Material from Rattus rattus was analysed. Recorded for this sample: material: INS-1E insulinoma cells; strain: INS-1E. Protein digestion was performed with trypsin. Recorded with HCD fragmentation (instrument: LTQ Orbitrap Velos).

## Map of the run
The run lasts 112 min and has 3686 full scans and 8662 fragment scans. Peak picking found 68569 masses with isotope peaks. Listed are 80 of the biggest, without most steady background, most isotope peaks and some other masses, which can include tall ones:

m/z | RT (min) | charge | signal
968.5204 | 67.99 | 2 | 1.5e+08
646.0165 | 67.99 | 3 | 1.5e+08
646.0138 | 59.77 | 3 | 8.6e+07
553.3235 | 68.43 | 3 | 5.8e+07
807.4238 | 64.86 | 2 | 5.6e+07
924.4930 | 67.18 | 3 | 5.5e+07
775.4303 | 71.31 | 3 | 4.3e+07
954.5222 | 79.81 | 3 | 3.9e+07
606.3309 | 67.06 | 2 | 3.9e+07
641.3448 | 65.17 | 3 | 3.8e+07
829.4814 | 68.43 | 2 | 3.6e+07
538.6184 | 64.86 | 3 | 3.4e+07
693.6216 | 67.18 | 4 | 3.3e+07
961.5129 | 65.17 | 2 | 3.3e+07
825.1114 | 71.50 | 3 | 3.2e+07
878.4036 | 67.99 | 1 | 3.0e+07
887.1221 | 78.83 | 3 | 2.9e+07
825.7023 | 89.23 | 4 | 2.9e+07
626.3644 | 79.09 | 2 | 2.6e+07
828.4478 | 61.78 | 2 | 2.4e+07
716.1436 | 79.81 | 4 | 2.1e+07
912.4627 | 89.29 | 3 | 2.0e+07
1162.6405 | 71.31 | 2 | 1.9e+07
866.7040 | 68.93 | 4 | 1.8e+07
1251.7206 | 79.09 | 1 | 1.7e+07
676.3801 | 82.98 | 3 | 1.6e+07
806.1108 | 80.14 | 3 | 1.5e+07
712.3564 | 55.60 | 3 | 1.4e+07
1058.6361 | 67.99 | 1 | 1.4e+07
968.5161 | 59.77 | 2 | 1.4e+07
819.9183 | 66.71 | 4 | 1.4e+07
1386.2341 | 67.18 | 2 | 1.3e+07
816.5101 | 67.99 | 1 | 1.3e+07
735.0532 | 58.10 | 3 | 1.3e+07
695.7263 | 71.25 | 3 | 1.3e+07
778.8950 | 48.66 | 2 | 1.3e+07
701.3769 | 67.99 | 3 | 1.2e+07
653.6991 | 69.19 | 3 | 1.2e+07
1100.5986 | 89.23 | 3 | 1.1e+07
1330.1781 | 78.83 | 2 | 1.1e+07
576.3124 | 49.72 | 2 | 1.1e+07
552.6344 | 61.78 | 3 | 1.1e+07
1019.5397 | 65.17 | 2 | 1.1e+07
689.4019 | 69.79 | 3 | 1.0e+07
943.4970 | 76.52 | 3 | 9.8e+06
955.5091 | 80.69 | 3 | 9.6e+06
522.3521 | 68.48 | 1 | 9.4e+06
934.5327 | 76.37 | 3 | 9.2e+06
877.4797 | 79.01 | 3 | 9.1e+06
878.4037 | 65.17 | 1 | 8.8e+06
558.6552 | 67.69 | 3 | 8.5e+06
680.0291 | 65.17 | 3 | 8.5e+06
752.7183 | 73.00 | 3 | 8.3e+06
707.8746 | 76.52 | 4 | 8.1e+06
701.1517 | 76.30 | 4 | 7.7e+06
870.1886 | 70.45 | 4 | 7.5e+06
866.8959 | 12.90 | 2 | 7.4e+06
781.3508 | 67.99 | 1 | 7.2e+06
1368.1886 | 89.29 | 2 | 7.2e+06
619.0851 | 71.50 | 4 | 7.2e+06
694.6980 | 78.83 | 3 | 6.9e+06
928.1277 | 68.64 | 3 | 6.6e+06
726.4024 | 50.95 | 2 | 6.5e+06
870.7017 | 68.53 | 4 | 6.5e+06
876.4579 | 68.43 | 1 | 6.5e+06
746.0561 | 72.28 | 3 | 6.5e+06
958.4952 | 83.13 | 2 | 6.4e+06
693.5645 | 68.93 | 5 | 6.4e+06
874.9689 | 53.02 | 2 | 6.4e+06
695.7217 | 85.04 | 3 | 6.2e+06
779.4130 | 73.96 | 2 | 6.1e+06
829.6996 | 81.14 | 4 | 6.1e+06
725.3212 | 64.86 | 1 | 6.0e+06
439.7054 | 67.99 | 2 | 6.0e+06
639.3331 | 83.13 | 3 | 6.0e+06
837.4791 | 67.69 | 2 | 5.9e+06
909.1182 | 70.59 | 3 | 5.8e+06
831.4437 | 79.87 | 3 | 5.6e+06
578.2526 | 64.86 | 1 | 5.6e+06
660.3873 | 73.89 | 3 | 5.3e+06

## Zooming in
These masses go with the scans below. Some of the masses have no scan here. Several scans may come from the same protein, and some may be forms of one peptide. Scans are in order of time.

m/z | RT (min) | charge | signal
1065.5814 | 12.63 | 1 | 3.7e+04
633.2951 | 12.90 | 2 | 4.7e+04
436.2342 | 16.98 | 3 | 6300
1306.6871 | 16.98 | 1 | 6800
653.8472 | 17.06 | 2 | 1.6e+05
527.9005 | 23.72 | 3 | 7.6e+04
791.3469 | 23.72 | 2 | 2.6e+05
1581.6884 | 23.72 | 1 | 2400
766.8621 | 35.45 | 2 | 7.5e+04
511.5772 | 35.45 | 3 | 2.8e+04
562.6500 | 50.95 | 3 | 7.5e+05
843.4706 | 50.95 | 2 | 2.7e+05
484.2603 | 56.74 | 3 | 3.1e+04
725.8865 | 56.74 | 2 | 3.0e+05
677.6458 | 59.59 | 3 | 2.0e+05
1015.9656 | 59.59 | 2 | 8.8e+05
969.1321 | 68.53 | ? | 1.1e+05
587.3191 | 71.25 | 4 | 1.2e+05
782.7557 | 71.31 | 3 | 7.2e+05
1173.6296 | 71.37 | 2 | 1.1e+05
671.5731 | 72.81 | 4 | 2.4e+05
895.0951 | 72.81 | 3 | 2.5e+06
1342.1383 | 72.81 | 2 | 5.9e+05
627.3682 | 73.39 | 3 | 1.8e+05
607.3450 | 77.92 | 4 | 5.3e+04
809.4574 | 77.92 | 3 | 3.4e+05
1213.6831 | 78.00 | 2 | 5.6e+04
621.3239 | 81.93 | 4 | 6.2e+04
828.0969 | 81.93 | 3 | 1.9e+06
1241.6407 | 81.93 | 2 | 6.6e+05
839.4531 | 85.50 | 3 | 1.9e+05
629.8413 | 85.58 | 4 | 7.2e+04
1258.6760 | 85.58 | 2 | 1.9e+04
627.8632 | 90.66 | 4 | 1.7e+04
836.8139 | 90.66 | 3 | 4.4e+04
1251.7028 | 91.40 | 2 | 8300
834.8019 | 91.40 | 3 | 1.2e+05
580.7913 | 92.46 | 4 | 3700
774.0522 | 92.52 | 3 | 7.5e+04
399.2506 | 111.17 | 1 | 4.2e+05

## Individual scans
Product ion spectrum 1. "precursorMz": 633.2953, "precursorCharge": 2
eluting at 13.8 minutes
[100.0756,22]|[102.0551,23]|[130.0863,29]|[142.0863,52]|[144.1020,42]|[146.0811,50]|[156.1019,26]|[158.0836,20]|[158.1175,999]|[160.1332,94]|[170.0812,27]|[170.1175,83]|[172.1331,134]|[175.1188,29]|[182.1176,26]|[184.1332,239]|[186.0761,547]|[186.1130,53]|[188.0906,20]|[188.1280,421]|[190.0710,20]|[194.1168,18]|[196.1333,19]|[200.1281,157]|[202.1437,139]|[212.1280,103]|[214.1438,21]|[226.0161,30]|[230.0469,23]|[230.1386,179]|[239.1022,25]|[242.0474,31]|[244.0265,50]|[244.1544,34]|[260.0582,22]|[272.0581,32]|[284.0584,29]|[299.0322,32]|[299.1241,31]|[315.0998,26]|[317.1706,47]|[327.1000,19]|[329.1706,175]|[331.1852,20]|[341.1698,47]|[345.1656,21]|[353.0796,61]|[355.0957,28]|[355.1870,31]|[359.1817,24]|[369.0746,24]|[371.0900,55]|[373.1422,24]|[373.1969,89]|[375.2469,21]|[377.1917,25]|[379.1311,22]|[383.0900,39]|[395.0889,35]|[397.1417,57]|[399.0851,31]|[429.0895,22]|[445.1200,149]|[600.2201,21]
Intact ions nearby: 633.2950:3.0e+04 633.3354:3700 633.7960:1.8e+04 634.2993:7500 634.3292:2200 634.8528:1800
Top candidate: no reliable match

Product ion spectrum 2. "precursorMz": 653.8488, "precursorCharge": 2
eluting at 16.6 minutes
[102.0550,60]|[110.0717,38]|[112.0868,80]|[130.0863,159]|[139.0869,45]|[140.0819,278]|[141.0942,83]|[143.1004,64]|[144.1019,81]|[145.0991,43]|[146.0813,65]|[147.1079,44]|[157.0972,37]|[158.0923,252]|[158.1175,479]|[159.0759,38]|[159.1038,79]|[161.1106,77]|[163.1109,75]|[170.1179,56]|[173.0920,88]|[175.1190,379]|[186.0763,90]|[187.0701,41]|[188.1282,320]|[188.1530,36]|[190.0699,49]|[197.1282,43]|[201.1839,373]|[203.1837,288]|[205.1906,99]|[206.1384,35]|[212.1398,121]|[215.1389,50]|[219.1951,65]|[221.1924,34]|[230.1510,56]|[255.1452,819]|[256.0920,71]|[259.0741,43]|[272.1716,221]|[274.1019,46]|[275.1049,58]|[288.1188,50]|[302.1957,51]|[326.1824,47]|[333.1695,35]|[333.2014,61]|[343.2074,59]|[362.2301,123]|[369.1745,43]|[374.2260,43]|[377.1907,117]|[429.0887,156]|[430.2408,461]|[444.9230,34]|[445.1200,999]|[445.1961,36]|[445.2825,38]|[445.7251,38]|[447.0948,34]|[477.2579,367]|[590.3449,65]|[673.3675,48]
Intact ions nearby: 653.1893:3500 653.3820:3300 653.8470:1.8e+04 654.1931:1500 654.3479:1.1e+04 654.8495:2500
Top candidate: [iTRAQ8plex]-GDLTADSAPR
Confidence: 99%
Protein: Guided entry of tail-anchored proteins factor CAMLG (Camlg, Q6DGG9, Rattus norvegicus)
Fragment annotation: y1 +R (175.1190), y2 +P (272.1716), y3 +A (343.2074), y4 +S (430.2408), b1 +[iTRAQ8plex]-G (362.2301), b2 +D (477.2579), b3 +L (590.3449), y1-NH3 (158.0923), y2-NH3 (255.1452), y3-NH3 (326.1824), int ADS-H2O (256.0920), int ADS (274.1019), int TAD (288.1188), imm R-NH3 (112.0868)

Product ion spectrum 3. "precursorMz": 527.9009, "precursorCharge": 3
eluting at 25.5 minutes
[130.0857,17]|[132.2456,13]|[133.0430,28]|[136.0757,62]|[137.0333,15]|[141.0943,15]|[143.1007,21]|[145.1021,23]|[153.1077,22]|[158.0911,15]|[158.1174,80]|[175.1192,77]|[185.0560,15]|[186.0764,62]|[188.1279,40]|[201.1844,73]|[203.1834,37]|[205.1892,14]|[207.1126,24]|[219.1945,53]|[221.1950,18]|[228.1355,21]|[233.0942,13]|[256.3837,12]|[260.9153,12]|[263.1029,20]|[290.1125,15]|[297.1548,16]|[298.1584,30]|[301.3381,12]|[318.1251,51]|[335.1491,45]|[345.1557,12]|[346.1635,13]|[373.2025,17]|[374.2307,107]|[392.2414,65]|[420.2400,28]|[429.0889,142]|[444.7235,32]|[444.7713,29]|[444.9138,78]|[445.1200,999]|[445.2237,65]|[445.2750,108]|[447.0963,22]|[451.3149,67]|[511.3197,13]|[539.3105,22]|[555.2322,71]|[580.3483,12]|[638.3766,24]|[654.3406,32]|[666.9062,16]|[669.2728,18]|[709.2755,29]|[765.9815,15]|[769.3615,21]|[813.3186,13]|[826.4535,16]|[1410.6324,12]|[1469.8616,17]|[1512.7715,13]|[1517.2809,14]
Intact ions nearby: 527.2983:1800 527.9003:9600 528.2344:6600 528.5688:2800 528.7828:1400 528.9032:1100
Top candidate: [iTRAQ8plex]-SFDDSGNGYC[Carbamidomethyl]R
Confidence: 99%
Protein: Fatty acid synthase (Fasn, P12785, Rattus norvegicus)
Fragment annotation: y1 +R (175.1192), y2 +C[Carbamidomethyl] (335.1491), y4 +GY (555.2322), y5 +N (669.2728), y7 +SG (813.3186), b1 +[iTRAQ8plex]-S (392.2414), b2 +F (539.3105), b3 +D (654.3406), b4 +D (769.3615), y1-NH3 (158.0911), y2-NH3 (318.1251), y6-NH3 (709.2755), a2 (511.3197), imm C(cam) (133.0430), imm Y (136.0757)

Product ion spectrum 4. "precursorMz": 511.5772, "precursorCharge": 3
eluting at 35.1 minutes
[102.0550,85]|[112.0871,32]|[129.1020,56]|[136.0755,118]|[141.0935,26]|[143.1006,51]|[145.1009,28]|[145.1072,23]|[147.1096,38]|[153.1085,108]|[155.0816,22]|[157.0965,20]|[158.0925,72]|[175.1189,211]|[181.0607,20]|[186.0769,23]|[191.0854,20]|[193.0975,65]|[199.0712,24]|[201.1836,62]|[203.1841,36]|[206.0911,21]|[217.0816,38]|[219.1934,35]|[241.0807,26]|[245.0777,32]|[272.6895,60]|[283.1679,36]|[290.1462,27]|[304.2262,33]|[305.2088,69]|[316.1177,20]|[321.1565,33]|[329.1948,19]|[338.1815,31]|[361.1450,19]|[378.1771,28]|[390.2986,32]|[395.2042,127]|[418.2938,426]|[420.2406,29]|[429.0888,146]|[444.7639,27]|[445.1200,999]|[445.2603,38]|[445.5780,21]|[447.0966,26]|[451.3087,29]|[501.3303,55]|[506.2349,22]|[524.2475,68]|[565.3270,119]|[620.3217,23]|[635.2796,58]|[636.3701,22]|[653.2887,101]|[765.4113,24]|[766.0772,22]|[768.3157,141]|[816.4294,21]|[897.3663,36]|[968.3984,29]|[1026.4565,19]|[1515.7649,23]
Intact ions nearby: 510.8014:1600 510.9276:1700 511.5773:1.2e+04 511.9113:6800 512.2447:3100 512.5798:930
Top candidate: [iTRAQ8plex]-LM[Oxidation]AEDEEGYR
Confidence: 99%
Protein: SWI/SNF-related matrix-associated actin-dependent regulator of chromatin subfamily A member 4 (Smarca4, Q8K1P7, Rattus norvegicus)
Fragment annotation: y1 +R (175.1189), y2 +Y (338.1815), y3 +G (395.2042), y4 +E (524.2475), y5 +E (653.2887), y6 +D (768.3157), y7 +E (897.3663), y8 +A (968.3984), b1 +[iTRAQ8plex]-L (418.2938), b2 +M[Oxidation] (565.3270), b3 +A (636.3701), b4 +E (765.4113), y1-NH3 (158.0925), y2-NH3 (321.1565), y3-NH3 (378.1771), y4-H2O (506.2349), y5-H2O (635.2796), b2-CH4SO (501.3303), b5-CH4SO (816.4294), a1 (390.2986), int AED (316.1177), imm E (102.0550), imm R-NH3 (112.0871), imm Y (136.0755), cleaved tag (305.2088)

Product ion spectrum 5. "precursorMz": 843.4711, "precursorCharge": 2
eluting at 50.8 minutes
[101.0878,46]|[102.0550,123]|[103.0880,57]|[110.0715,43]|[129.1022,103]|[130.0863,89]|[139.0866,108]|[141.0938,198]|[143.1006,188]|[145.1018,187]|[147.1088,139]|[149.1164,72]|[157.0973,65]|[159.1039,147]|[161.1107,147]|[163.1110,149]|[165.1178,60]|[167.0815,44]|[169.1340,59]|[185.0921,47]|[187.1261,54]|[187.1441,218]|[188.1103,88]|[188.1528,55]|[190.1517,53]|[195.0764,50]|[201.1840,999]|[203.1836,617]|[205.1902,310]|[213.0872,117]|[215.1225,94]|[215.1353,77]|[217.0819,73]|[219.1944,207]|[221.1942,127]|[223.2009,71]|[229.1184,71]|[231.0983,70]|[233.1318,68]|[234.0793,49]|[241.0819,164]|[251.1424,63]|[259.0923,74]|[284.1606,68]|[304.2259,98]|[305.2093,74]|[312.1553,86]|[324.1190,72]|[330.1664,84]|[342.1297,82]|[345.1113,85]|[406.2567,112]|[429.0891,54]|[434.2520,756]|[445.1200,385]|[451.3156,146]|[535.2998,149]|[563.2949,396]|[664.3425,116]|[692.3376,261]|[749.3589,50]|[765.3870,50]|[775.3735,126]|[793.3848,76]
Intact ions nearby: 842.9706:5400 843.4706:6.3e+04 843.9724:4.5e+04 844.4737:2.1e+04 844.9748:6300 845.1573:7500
Top candidate: [iTRAQ8plex]-EEETLDTIK[iTRAQ8plex]
Confidence: 99%
Protein: RNA helicase (Ddx19b, A0A8I6GAE6, Rattus norvegicus)
Fragment annotation: y1 +K[iTRAQ8plex] (451.3156), b1 +[iTRAQ8plex]-E (434.2520), b2 +E (563.2949), b3 +E (692.3376), b4 +T (793.3848), b4-H2O (775.3735), a1 (406.2567), a2 (535.2998), a3 (664.3425), a4 (765.3870), int TLD-H2O (312.1553), int TLD (330.1664), imm E (102.0550), cleaved tag (305.2093)

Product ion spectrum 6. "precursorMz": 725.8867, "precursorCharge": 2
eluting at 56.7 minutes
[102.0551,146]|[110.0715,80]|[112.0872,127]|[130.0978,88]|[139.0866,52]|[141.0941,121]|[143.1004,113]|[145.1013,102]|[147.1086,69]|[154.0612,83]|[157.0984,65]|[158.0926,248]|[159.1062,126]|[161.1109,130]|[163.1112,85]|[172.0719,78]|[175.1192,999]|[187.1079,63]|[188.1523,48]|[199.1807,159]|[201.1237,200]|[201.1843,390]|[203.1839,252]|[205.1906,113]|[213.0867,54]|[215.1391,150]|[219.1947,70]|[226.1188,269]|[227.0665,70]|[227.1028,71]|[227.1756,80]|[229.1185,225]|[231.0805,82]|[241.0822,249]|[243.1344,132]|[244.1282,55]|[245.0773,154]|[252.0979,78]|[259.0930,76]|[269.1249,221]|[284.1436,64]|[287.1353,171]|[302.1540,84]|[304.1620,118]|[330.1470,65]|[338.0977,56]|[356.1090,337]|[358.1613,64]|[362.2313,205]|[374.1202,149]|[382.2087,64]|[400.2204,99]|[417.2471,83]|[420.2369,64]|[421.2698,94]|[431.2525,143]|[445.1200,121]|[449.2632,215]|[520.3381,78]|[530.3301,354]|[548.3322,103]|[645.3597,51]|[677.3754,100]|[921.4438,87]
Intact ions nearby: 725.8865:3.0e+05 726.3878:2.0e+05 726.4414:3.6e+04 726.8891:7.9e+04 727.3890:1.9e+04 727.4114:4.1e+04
Top candidate: [iTRAQ8plex]-GSVEEDILER
Confidence: 99%
Protein: Chromodomain helicase DNA binding protein 1 (Predicted) (Chd1, A6KB55, Rattus norvegicus)
Fragment annotation: y1 +R (175.1192), y2 +E (304.1620), y3 +L (417.2471), y4 +I (530.3301), y5 +D (645.3597), b1 +[iTRAQ8plex]-G (362.2313), b2 +S (449.2632), b3 +V (548.3322), b4 +E (677.3754), b6 +ED (921.4438), y1-NH3 (158.0926), y2-NH3 (287.1353), y3-NH3 (400.2204), b2-H2O (431.2525), a2 (421.2698), a3 (520.3381), int EED-H2O (356.1090), int VEE (358.1613), int EED (374.1202), imm E (102.0551), imm R-NH3 (112.0872)

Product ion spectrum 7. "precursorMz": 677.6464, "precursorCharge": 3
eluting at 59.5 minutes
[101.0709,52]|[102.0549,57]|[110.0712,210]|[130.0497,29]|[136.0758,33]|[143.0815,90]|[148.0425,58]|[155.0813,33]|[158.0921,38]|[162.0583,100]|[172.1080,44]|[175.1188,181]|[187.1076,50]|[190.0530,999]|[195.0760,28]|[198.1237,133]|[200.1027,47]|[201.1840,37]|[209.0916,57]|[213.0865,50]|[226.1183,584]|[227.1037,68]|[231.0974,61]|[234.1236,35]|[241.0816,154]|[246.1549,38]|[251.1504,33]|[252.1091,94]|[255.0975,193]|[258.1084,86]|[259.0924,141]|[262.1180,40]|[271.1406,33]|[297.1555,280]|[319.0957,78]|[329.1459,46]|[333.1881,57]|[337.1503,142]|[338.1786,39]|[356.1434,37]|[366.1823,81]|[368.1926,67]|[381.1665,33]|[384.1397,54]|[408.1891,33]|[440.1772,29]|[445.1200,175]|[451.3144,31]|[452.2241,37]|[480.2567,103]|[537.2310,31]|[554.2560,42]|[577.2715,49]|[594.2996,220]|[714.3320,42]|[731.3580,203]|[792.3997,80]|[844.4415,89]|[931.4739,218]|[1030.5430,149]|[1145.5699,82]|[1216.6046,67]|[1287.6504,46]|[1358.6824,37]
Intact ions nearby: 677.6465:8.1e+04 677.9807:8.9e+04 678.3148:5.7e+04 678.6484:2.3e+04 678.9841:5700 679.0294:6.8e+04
Top candidate: [Acetyl]-M[Oxidation]EEPQAAADVSLHNFSAR
Confidence: 99%
Protein: RCG44200, isoform CRA_a (rCG_44200, A6J7G3, Rattus norvegicus)
Fragment annotation: y1 +R (175.1188), y2 +A (246.1549), y3 +S (333.1881), y4 +F (480.2567), y5 +N (594.2996), y6 +H (731.3580), y6^2+ (366.1823), y7 +L (844.4415), y8 +S (931.4739), y9 +V (1030.5430), y10 +D (1145.5699), y11 +A (1216.6046), y12 +A (1287.6504), y13 +A (1358.6824), y15^2+ +PQ (792.3997), b1 +[Acetyl]-M[Oxidation] (190.0530), b2 +E (319.0957), y1-NH3 (158.0921), y5-NH3 (577.2715), y6-NH3 (714.3320), b2-CH4SO (255.0975), b3-CH4SO (384.1397), a1 (162.0583), int AA (143.0815), int QA-CO (172.1080), int VS (187.1076), int PQ-CO (198.1237), int QA (200.1027), int EP-H2O (209.0916), int PQ (226.1183), int EP (227.1037), int EE-CO (231.0974), int NF-CO (234.1236), int EE-H2O (241.0816), int LH (251.1504), int HN (252.1091), int AAD (258.1084), int EE (259.0924), int NF (262.1180), int QAA (271.1406), int PQA (297.1555), int AAAD (329.1459), int SLH (338.1786), int EEP (356.1434), int PQAA (368.1926), int SLHN (452.2241), int PQAAAD (554.2560), imm Q (101.0709), imm E (102.0549), imm H (110.0712)

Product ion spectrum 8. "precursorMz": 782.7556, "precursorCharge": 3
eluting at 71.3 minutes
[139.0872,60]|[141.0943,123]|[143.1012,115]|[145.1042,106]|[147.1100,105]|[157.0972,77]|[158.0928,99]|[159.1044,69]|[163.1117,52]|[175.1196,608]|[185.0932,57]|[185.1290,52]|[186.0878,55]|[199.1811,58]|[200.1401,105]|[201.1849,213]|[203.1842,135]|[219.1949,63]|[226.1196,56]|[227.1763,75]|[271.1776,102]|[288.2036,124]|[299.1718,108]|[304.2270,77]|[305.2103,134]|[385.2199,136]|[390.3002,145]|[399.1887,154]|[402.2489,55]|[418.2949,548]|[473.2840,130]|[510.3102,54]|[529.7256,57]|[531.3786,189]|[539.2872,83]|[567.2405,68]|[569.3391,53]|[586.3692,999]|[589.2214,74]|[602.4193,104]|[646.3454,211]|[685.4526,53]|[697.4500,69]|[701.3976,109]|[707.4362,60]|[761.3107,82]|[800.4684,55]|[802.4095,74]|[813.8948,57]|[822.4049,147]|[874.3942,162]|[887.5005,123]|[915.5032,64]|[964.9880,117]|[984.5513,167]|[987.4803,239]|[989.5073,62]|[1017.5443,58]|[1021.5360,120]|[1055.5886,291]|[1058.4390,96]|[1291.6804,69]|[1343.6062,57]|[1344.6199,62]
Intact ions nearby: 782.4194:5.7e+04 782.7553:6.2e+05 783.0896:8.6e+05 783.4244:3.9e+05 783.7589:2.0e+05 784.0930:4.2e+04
Top candidate: [iTRAQ8plex]-ILATPPQEDAPSVDIANIR, carrying a sodium ion in place of a proton (+21.982 Da) at an undetermined site
Confidence: 90%
Protein: Transketolase (Tkt, P50137, Rattus norvegicus)
Fragment annotation: y1 +R (175.1196), y2 +I (288.2036), y3 +N (402.2489), y4 +A (473.2840), y5 +I (586.3692), y6 +D (701.3976), y7 +V (800.4684), y8 +S (887.5005), y9 +P (984.5513), y10 +A (1055.5886), y15^2+ (822.4049), y18^2+ +LAT (964.9880), b1 +[iTRAQ8plex]-I (418.2949), b2 +L (531.3786), b3 +A (602.4193), b9 (1291.6804), y1-NH3 (158.0928), y2-NH3 (271.1776), y3-NH3 (385.2199), y5-NH3 (569.3391), y15-NH3^2+ (813.8948), b4-H2O (685.4526), a1 (390.3002), int PS-CO (157.0972), int PS (185.0932), int LA (185.1290), int AN (186.0878), int PQ (226.1196), int IAN (299.1718), int PSVD (399.1887), int PPQE[Cation:Na]D (589.2214), cleaved tag (305.2103)

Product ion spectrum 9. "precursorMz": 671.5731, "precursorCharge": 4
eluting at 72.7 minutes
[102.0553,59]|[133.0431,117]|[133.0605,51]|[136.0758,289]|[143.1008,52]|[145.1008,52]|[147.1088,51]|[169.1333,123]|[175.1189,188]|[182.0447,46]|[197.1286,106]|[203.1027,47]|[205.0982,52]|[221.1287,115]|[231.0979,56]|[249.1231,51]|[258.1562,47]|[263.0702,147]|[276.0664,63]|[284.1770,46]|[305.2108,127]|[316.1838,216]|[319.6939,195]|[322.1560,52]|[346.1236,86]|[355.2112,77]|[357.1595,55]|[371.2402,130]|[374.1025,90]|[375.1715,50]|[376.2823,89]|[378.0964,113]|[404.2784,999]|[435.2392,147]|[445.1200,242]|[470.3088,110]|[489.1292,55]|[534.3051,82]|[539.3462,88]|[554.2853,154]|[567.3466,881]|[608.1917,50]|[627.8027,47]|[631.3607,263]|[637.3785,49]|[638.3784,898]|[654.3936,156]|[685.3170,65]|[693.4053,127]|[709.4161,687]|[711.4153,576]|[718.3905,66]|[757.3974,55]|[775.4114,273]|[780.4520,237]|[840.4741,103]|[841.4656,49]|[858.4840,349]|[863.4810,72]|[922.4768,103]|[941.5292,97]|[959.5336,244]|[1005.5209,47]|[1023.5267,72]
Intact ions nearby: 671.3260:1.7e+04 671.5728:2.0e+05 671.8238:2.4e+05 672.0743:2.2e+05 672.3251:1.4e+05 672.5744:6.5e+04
Top candidate: [iTRAQ8plex]-VYAAATEDM[Oxidation]DC[Carbamidomethyl]LTFGSPVLM[Oxidation]R
Confidence: 99%
Protein: Flap endonuclease 1 (Fen1, Q5XIP6, Rattus norvegicus)
Fragment annotation: y1 +R (175.1189), y2 +M[Oxidation] (322.1560), y3 +L (435.2392), y4 +V (534.3051), y5 +P (631.3607), y5^2+ (316.1838), y6 +S (718.3905), y7 +G (775.4114), y8 +F (922.4768), y9 +T (1023.5267), b1 +[iTRAQ8plex]-V (404.2784), b2 +Y (567.3466), b3 +A (638.3784), b4 +A (709.4161), b5 +A (780.4520), y2-CH4SO (258.1562), y3-CH4SO (371.2402), y4-CH4SO (470.3088), y6-CH4SO (654.3936), y7-CH4SO (711.4153), y7-H2O (757.3974), y8-CH4SO (858.4840), y9-CH4SO (959.5336), y9-H2O (1005.5209), b6-H2O (863.4810), a1 (376.2823), a2 (539.3462), int PV-CO (169.1333), int PV (197.1286), int TE-CO (203.1027), int FG (205.0982), int TF-CO (221.1287), int TE (231.0979), int TF (249.1231), int DM[Oxidation] (263.0702), int DC[Carbamidomethyl] (276.0664), int TED (346.1236), int C[Carbamidomethyl]LT-H2O (357.1595), int C[Carbamidomethyl]LT (375.1715), int DM[Oxidation]D (378.0964), imm E (102.0553), imm C(cam) (133.0431), imm Y (136.0758), cleaved tag (305.2108)

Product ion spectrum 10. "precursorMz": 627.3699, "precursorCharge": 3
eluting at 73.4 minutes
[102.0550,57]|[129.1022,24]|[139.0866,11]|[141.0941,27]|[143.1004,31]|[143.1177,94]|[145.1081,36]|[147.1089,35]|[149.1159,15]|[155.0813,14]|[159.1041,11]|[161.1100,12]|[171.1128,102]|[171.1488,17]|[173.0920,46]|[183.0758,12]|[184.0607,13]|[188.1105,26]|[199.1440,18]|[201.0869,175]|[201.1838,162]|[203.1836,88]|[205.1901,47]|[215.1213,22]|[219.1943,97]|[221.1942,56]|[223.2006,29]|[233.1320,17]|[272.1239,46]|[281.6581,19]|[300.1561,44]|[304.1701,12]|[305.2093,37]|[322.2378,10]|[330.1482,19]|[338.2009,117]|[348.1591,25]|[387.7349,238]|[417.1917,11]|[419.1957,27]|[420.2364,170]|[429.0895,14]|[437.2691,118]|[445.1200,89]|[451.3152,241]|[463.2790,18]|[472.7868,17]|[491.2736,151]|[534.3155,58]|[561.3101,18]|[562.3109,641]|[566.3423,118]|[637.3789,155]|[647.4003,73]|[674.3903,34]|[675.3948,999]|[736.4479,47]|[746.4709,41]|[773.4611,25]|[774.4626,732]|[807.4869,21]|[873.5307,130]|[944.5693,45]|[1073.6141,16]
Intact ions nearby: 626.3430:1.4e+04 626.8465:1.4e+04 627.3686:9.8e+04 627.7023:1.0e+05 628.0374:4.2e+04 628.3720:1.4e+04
Top candidate: [iTRAQ8plex]-DAALVVAEAVADK[iTRAQ8plex]
Confidence: 99%
Protein: Ran GTPase-activating protein 1 (Rangap1, A0A0G2K5R3, Rattus norvegicus)
Fragment annotation: y1 +K[iTRAQ8plex] (451.3152), y2 +D (566.3423), y3 +A (637.3789), y4 +V (736.4479), y5 +A (807.4869), b1 +[iTRAQ8plex]-D (420.2364), b2 +A (491.2736), b3 +A (562.3109), b4 +L (675.3948), b5 +V (774.4626), b6 +V (873.5307), b7 +A (944.5693), b8 +E (1073.6141), a2 (463.2790), a3 (534.3155), a4 (647.4003), a5 (746.4709), int VA-CO (143.1177), int VA (171.1128), int VV-CO (171.1488), int AE-CO (173.0920), int AE-H2O (183.0758), int VV (199.1440), int AE (201.0869), int AEA (272.1239), int VAE (300.1561), imm E (102.0550), cleaved tag (305.2093)

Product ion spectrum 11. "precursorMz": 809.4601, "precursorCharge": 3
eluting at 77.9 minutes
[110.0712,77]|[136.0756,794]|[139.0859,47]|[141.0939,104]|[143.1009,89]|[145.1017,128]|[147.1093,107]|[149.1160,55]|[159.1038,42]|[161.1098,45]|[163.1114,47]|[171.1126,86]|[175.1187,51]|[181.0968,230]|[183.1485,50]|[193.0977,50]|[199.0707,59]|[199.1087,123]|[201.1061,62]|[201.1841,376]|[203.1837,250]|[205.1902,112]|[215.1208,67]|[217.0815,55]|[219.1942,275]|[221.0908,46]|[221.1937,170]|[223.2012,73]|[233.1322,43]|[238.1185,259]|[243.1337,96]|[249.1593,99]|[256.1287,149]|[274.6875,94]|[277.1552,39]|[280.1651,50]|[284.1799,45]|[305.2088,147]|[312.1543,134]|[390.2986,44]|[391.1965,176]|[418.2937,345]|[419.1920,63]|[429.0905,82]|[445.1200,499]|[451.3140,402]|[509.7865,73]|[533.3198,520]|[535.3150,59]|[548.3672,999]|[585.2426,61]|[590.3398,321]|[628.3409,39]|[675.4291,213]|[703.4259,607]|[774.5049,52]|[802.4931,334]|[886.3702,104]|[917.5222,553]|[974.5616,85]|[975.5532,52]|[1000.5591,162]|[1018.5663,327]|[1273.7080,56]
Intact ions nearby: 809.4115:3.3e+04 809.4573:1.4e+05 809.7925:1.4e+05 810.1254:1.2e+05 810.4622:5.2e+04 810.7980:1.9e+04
Top candidate: [iTRAQ8plex]-LDGLVDTPTGYIESLPK[iTRAQ8plex]
Confidence: 99%
Protein: Nucleosome assembly protein 1-like 1 (Nap1l1, Q9Z2G8, Rattus norvegicus)
Fragment annotation: y1 +K[iTRAQ8plex] (451.3140), y2 +P (548.3672), y2^2+ (274.6875), b1 +[iTRAQ8plex]-L (418.2937), b2 +D (533.3198), b3 +G (590.3398), b4 +L (703.4259), b5 +V (802.4931), b6 +D (917.5222), b7 +T (1018.5663), b7-H2O (1000.5591), a1 (390.2986), a4 (675.4291), a5 (774.5049), int GL (171.1126), int TP-H2O (181.0968), int GY-CO (193.0977), int DT-H2O (199.0707), int TP (199.1087), int DT (217.0815), int GY (221.0908), int PTG-H2O (238.1185), int IE (243.1337), int YI-CO (249.1593), int PTG (256.1287), int YI (277.1552), int PTGY (419.1920), imm Y (136.0756), cleaved tag (305.2088)

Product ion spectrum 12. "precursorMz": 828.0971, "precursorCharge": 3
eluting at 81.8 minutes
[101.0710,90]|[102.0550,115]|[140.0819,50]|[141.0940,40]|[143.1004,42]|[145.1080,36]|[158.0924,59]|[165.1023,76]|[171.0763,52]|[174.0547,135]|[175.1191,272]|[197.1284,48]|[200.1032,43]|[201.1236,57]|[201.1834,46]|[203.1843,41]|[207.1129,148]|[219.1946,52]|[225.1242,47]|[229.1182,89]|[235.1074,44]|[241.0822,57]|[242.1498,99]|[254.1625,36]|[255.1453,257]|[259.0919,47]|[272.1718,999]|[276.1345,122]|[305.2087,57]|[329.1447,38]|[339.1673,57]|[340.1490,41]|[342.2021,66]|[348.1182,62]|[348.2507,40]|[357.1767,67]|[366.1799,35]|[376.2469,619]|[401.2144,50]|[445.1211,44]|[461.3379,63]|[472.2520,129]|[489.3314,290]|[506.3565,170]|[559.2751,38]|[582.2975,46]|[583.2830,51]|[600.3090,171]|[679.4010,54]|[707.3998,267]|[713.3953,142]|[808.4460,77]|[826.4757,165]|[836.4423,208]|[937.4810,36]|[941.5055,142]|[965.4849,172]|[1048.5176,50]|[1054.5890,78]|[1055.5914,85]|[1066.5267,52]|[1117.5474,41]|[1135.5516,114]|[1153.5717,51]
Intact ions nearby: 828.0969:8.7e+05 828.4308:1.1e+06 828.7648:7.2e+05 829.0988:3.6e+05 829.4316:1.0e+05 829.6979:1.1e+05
Top candidate: [iTRAQ8plex]-ALW[Dioxidation]EETSFQLDLLQAEPR
Confidence: 90%
Protein: Phosphoribosylformylglycinamidine synthase (Pfas, D4AB17, Rattus norvegicus)
Fragment annotation: y1 +R (175.1191), y2 +P (272.1718), y3 +E (401.2144), y4 +A (472.2520), y5 +Q (600.3090), y6 +L (713.3953), y7 +L (826.4757), y8 +D (941.5055), y9 +L (1054.5890), b1 +[iTRAQ8plex]-A (376.2469), b2 +L (489.3314), b3 +W[Dioxidation] (707.3998), b4 +E (836.4423), b5 +E (965.4849), b6 +T (1066.5267), b7 +S (1153.5717), y1-NH3 (158.0924), y2-H2O (254.1625), y2-NH3 (255.1453), y5-H2O (582.2975), y5-NH3 (583.2830), b6-H2O (1048.5176), b7-H2O (1135.5516), a1 (348.2507), a2 (461.3379), a3 (679.4010), a4 (808.4460), a5 (937.4810), int QA (200.1032), int LD-CO (201.1236), int SF-CO (207.1129), int LD (229.1182), int SF (235.1074), int EE-H2O (241.0822), int QL (242.1498), int EE (259.0919), int FQ (276.1345), int QAE (329.1447), int LDL (342.2021), int W[Dioxidation]E (348.1182), int QLD (357.1767), imm Q (101.0710), imm E (102.0550), cleaved tag (305.2087), y9 isotope (1055.5914)

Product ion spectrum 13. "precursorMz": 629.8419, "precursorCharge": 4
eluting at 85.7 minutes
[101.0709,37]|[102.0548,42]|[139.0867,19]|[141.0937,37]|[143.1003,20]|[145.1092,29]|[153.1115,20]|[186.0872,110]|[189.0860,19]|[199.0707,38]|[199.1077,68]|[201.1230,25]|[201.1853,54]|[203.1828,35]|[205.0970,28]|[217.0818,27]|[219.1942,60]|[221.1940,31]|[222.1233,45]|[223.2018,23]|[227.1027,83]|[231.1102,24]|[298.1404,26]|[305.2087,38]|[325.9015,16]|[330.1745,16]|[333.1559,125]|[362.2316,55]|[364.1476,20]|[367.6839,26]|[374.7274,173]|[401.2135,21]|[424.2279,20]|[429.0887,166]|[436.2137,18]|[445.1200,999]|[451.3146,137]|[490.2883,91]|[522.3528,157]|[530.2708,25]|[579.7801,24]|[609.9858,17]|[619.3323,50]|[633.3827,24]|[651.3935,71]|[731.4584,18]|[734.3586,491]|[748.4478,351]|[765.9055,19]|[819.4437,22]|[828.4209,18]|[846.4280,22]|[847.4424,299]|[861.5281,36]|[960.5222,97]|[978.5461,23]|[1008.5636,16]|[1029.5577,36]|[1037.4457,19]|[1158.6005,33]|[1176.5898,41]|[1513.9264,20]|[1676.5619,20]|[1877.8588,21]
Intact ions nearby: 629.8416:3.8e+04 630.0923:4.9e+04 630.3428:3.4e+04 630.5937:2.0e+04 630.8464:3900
Top candidate: [iTRAQ8plex]-GQEDLLSEFGQFLPEAK[iTRAQ8plex]
Confidence: 99%
Protein: SIN3 transcription regulator family member B (Sin3b, A0ABK0LBX2, Rattus norvegicus)
Fragment annotation: y1 +K[iTRAQ8plex] (451.3146), y2 +A (522.3528), y3 +E (651.3935), y4 +P (748.4478), y4^2+ (374.7274), y5 +L (861.5281), b1 +[iTRAQ8plex]-G (362.2316), b2 +Q (490.2883), b3 +E (619.3323), b4 +D (734.3586), b5 +L (847.4424), b6 +L (960.5222), b8 +SE (1176.5898), y3-H2O (633.3827), b7-H2O (1029.5577), b8-H2O (1158.6005), a5 (819.4437), int GQ (186.0872), int SE-CO (189.0860), int SE-H2O (199.0707), int PE-CO (199.1077), int LS (201.1230), int FG (205.0970), int SE (217.0818), int PE (227.1027), int PEA (298.1404), int FGQ (333.1559), int SEF (364.1476), imm Q (101.0709), imm E (102.0548), cleaved tag (305.2087)

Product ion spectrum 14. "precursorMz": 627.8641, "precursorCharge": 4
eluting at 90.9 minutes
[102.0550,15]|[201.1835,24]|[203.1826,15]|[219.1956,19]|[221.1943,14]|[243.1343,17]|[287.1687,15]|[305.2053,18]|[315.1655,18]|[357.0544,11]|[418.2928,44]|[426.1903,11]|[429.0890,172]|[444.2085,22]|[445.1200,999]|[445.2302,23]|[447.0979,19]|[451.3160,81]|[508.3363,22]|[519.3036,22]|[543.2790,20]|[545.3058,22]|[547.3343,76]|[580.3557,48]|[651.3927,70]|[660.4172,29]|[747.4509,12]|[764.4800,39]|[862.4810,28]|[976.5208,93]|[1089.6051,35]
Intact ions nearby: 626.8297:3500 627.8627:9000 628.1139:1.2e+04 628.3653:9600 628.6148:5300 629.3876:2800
Top candidate: [iTRAQ8plex]-LELSDNIISGGLEVLAEK[iTRAQ8plex]
Confidence: 99%
Protein: Acidic leucine-rich nuclear phosphoprotein 32 family member E (Anp32e, Q5XIE0, Rattus norvegicus)
Fragment annotation: y1 +K[iTRAQ8plex] (451.3160), y2 +E (580.3557), y3 +A (651.3927), y4 +L (764.4800), b1 +[iTRAQ8plex]-L (418.2928), b2 +E (547.3343), b3 +L (660.4172), b4 +S (747.4509), b5 +D (862.4810), b6 +N (976.5208), b7 +I (1089.6051), int ISGG (315.1655), imm E (102.0550), cleaved tag (305.2053)

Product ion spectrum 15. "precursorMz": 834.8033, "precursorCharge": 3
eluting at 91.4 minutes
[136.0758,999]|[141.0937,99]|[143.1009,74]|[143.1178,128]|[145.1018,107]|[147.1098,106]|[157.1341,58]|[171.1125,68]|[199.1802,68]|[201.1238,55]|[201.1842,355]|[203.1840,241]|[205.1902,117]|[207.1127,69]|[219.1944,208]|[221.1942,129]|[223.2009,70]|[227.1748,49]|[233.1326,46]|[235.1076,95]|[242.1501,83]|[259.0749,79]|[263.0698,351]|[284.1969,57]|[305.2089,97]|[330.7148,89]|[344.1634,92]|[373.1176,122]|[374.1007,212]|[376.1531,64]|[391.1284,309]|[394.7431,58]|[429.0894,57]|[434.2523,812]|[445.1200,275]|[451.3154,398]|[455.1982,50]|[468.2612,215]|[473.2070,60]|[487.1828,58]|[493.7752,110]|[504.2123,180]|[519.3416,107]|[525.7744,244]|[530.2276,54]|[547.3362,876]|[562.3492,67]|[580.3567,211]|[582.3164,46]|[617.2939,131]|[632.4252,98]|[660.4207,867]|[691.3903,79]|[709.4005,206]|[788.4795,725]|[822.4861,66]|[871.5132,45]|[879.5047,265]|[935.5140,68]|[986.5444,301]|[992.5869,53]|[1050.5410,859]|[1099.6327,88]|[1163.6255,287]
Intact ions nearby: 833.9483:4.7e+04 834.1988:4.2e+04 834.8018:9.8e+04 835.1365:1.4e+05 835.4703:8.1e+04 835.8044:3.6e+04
Top candidate: [iTRAQ8plex]-ELLQM[Oxidation]DLYALLGIEEK[iTRAQ8plex]
Confidence: 99%
Protein: DnaJ homolog subfamily C member 17 (Dnajc17, D3ZSC8, Rattus norvegicus)
Fragment annotation: y1 +K[iTRAQ8plex] (451.3154), y2 +E (580.3567), y3 +E (709.4005), y4 +I (822.4861), y5 +G (879.5047), y6 +L (992.5869), b1 +[iTRAQ8plex]-E (434.2523), b2 +L (547.3362), b3 +L (660.4207), b4 +Q (788.4795), b5 +M[Oxidation] (935.5140), b6 +D (1050.5410), b7 +L (1163.6255), y2-H2O (562.3492), y3-H2O (691.3903), b5-CH4SO (871.5132), b6-CH4SO (986.5444), b7-CH4SO (1099.6327), a2 (519.3416), a3 (632.4252), int LG-CO (143.1178), int LG (171.1125), int LL-CO (199.1802), int YA-CO (207.1127), int LL (227.1748), int YA (235.1076), int LQ (242.1501), int M[Oxidation]D (263.0698), int LLG (284.1969), int M[Oxidation]DL (376.1531), int QM[Oxidation]D (391.1284), int LQM[Oxidation]D (504.2123), imm Y (136.0758), cleaved tag (305.2089)

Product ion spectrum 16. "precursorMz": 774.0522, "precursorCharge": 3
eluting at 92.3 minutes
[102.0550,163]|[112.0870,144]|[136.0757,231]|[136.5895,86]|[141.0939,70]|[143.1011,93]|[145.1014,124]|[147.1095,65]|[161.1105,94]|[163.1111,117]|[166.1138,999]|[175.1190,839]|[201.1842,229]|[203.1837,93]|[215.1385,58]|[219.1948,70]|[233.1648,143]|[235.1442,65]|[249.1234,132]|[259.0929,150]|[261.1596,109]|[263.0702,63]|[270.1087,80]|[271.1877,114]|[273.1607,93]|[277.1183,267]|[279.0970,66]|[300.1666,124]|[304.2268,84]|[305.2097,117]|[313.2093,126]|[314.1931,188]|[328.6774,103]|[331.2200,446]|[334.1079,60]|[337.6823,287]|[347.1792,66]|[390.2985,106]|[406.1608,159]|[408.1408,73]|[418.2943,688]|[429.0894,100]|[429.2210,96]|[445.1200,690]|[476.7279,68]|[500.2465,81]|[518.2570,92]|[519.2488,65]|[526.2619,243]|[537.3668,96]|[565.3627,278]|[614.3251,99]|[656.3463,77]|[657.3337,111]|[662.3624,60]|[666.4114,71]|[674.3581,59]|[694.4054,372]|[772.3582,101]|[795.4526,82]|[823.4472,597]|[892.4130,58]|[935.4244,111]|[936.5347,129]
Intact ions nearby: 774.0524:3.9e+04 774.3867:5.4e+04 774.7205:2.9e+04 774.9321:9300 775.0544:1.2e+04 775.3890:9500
Top candidate: [iTRAQ8plex]-LFEELAM[Oxidation]DVYDEVDRR
Confidence: 99%
Protein: ARF GTPase-activating protein GIT1 (Git1, Q9Z272, Rattus norvegicus) (or a close relative)
Fragment annotation: y1 +R (175.1190), y2 +R (331.2200), y2^2+ (166.1138), y4^2+ +VD (273.1607), y5 +E (674.3581), y5^2+ (337.6823), y7^2+ +YD (476.7279), y8^2+ +V (526.2619), b1 +[iTRAQ8plex]-L (418.2943), b2 +F (565.3627), b3 +E (694.4054), b4 +E (823.4472), b5 +L (936.5347), y2-H2O (313.2093), y2-NH3 (314.1931), y3-NH3 (429.2210), y5-H2O (656.3463), y5-NH3 (657.3337), y5-H2O^2+ (328.6774), y6-NH3 (772.3582), y7-NH3 (935.4244), a1 (390.2985), a2 (537.3668), a3 (666.4114), a4 (795.4526), int FE-CO (249.1234), int EE (259.0929), int M[Oxidation]D (263.0702), int FE (277.1183), int YD (279.0970), int AM[Oxidation]D (334.1079), int FEE (406.1608), int YDE (408.1408), int EVDR (500.2465), int FEEL (519.2488), imm E (102.0550), imm R-NH3 (112.0870), imm Y (136.0757), cleaved tag (305.2097)

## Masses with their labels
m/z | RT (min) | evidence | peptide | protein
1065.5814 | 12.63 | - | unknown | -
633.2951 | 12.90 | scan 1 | unknown | -
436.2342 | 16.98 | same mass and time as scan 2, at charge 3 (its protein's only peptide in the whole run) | [iTRAQ8plex]-GDLTADSAPR | Camlg (rests on one peptide)
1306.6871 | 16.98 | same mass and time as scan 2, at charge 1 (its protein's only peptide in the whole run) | [iTRAQ8plex]-GDLTADSAPR | Camlg (rests on one peptide)
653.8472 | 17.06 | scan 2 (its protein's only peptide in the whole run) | [iTRAQ8plex]-GDLTADSAPR | Camlg (rests on one peptide)
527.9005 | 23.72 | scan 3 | [iTRAQ8plex]-SFDDSGNGYC[Carbamidomethyl]R | Fasn
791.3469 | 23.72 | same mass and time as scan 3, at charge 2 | [iTRAQ8plex]-SFDDSGNGYC[Carbamidomethyl]R | Fasn
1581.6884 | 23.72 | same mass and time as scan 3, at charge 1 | [iTRAQ8plex]-SFDDSGNGYC[Carbamidomethyl]R | Fasn
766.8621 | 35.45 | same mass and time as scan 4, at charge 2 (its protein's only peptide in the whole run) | [iTRAQ8plex]-LM[Oxidation]AEDEEGYR | Smarca4 (rests on one peptide)
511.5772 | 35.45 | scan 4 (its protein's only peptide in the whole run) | [iTRAQ8plex]-LM[Oxidation]AEDEEGYR | Smarca4 (rests on one peptide)
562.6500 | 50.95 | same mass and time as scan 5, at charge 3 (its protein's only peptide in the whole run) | [iTRAQ8plex]-EEETLDTIK[iTRAQ8plex] | Ddx19b (rests on one peptide)
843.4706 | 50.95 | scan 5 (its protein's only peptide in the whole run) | [iTRAQ8plex]-EEETLDTIK[iTRAQ8plex] | Ddx19b (rests on one peptide)
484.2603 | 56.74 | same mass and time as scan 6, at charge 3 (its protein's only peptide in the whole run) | [iTRAQ8plex]-GSVEEDILER | Chd1 (rests on one peptide)
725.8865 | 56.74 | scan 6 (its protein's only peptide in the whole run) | [iTRAQ8plex]-GSVEEDILER | Chd1 (rests on one peptide)
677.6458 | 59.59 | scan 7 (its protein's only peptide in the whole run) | [Acetyl]-M[Oxidation]EEPQAAADVSLHNFSAR | RCG44200, isoform CRA_a (A6J7G3) (rests on one peptide)
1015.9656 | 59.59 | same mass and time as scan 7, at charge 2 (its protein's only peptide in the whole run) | [Acetyl]-M[Oxidation]EEPQAAADVSLHNFSAR | RCG44200, isoform CRA_a (A6J7G3) (rests on one peptide)
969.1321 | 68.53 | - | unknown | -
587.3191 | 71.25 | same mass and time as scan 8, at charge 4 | [iTRAQ8plex]-ILATPPQEDAPSVDIANIR plus a sodium ion in place of a proton (+21.982 Da), site not determined | Tkt
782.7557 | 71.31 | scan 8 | [iTRAQ8plex]-ILATPPQEDAPSVDIANIR and a sodium ion in place of a proton (+21.982 Da), position not fixed by the fragments | Tkt
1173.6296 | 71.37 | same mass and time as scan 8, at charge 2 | [iTRAQ8plex]-ILATPPQEDAPSVDIANIR and a sodium ion in place of a proton (+21.982 Da), position not fixed by the fragments | Tkt
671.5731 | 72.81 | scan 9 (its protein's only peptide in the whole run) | [iTRAQ8plex]-VYAAATEDM[Oxidation]DC[Carbamidomethyl]LTFGSPVLM[Oxidation]R | Fen1 (rests on one peptide)
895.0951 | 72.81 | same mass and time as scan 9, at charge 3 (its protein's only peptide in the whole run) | [iTRAQ8plex]-VYAAATEDM[Oxidation]DC[Carbamidomethyl]LTFGSPVLM[Oxidation]R | Fen1 (rests on one peptide)
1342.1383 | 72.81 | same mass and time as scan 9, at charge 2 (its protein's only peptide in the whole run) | [iTRAQ8plex]-VYAAATEDM[Oxidation]DC[Carbamidomethyl]LTFGSPVLM[Oxidation]R | Fen1 (rests on one peptide)
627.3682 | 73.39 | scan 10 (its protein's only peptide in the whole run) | [iTRAQ8plex]-DAALVVAEAVADK[iTRAQ8plex] | Rangap1 (rests on one peptide)
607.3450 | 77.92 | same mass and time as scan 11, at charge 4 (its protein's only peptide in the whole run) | [iTRAQ8plex]-LDGLVDTPTGYIESLPK[iTRAQ8plex] | Nap1l1 (rests on one peptide)
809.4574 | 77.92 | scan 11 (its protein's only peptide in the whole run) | [iTRAQ8plex]-LDGLVDTPTGYIESLPK[iTRAQ8plex] | Nap1l1 (rests on one peptide)
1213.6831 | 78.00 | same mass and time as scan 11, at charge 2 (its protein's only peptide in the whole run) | [iTRAQ8plex]-LDGLVDTPTGYIESLPK[iTRAQ8plex] | Nap1l1 (rests on one peptide)
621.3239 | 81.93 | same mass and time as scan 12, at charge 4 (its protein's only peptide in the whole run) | [iTRAQ8plex]-ALW[Dioxidation]EETSFQLDLLQAEPR | Pfas (rests on one peptide)
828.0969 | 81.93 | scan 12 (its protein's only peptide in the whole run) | [iTRAQ8plex]-ALW[Dioxidation]EETSFQLDLLQAEPR | Pfas (rests on one peptide)
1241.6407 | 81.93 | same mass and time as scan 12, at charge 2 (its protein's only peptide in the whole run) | [iTRAQ8plex]-ALW[Dioxidation]EETSFQLDLLQAEPR | Pfas (rests on one peptide)
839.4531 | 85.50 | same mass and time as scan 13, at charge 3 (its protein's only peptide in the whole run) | [iTRAQ8plex]-GQEDLLSEFGQFLPEAK[iTRAQ8plex] | Sin3b (rests on one peptide)
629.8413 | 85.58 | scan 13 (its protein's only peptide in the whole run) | [iTRAQ8plex]-GQEDLLSEFGQFLPEAK[iTRAQ8plex] | Sin3b (rests on one peptide)
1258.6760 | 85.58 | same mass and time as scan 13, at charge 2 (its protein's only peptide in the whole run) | [iTRAQ8plex]-GQEDLLSEFGQFLPEAK[iTRAQ8plex] | Sin3b (rests on one peptide)
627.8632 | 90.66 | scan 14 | [iTRAQ8plex]-LELSDNIISGGLEVLAEK[iTRAQ8plex] | Anp32e
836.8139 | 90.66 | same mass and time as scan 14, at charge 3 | [iTRAQ8plex]-LELSDNIISGGLEVLAEK[iTRAQ8plex] | Anp32e
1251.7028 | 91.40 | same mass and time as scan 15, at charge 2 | [iTRAQ8plex]-ELLQM[Oxidation]DLYALLGIEEK[iTRAQ8plex] | Dnajc17
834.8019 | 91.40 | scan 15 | [iTRAQ8plex]-ELLQM[Oxidation]DLYALLGIEEK[iTRAQ8plex] | Dnajc17
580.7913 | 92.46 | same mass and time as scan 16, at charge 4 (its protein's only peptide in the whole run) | [iTRAQ8plex]-LFEELAM[Oxidation]DVYDEVDRR | Git1 (or a close relative) (rests on one peptide)
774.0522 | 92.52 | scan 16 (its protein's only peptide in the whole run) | [iTRAQ8plex]-LFEELAM[Oxidation]DVYDEVDRR | Git1 (or a close relative) (rests on one peptide)
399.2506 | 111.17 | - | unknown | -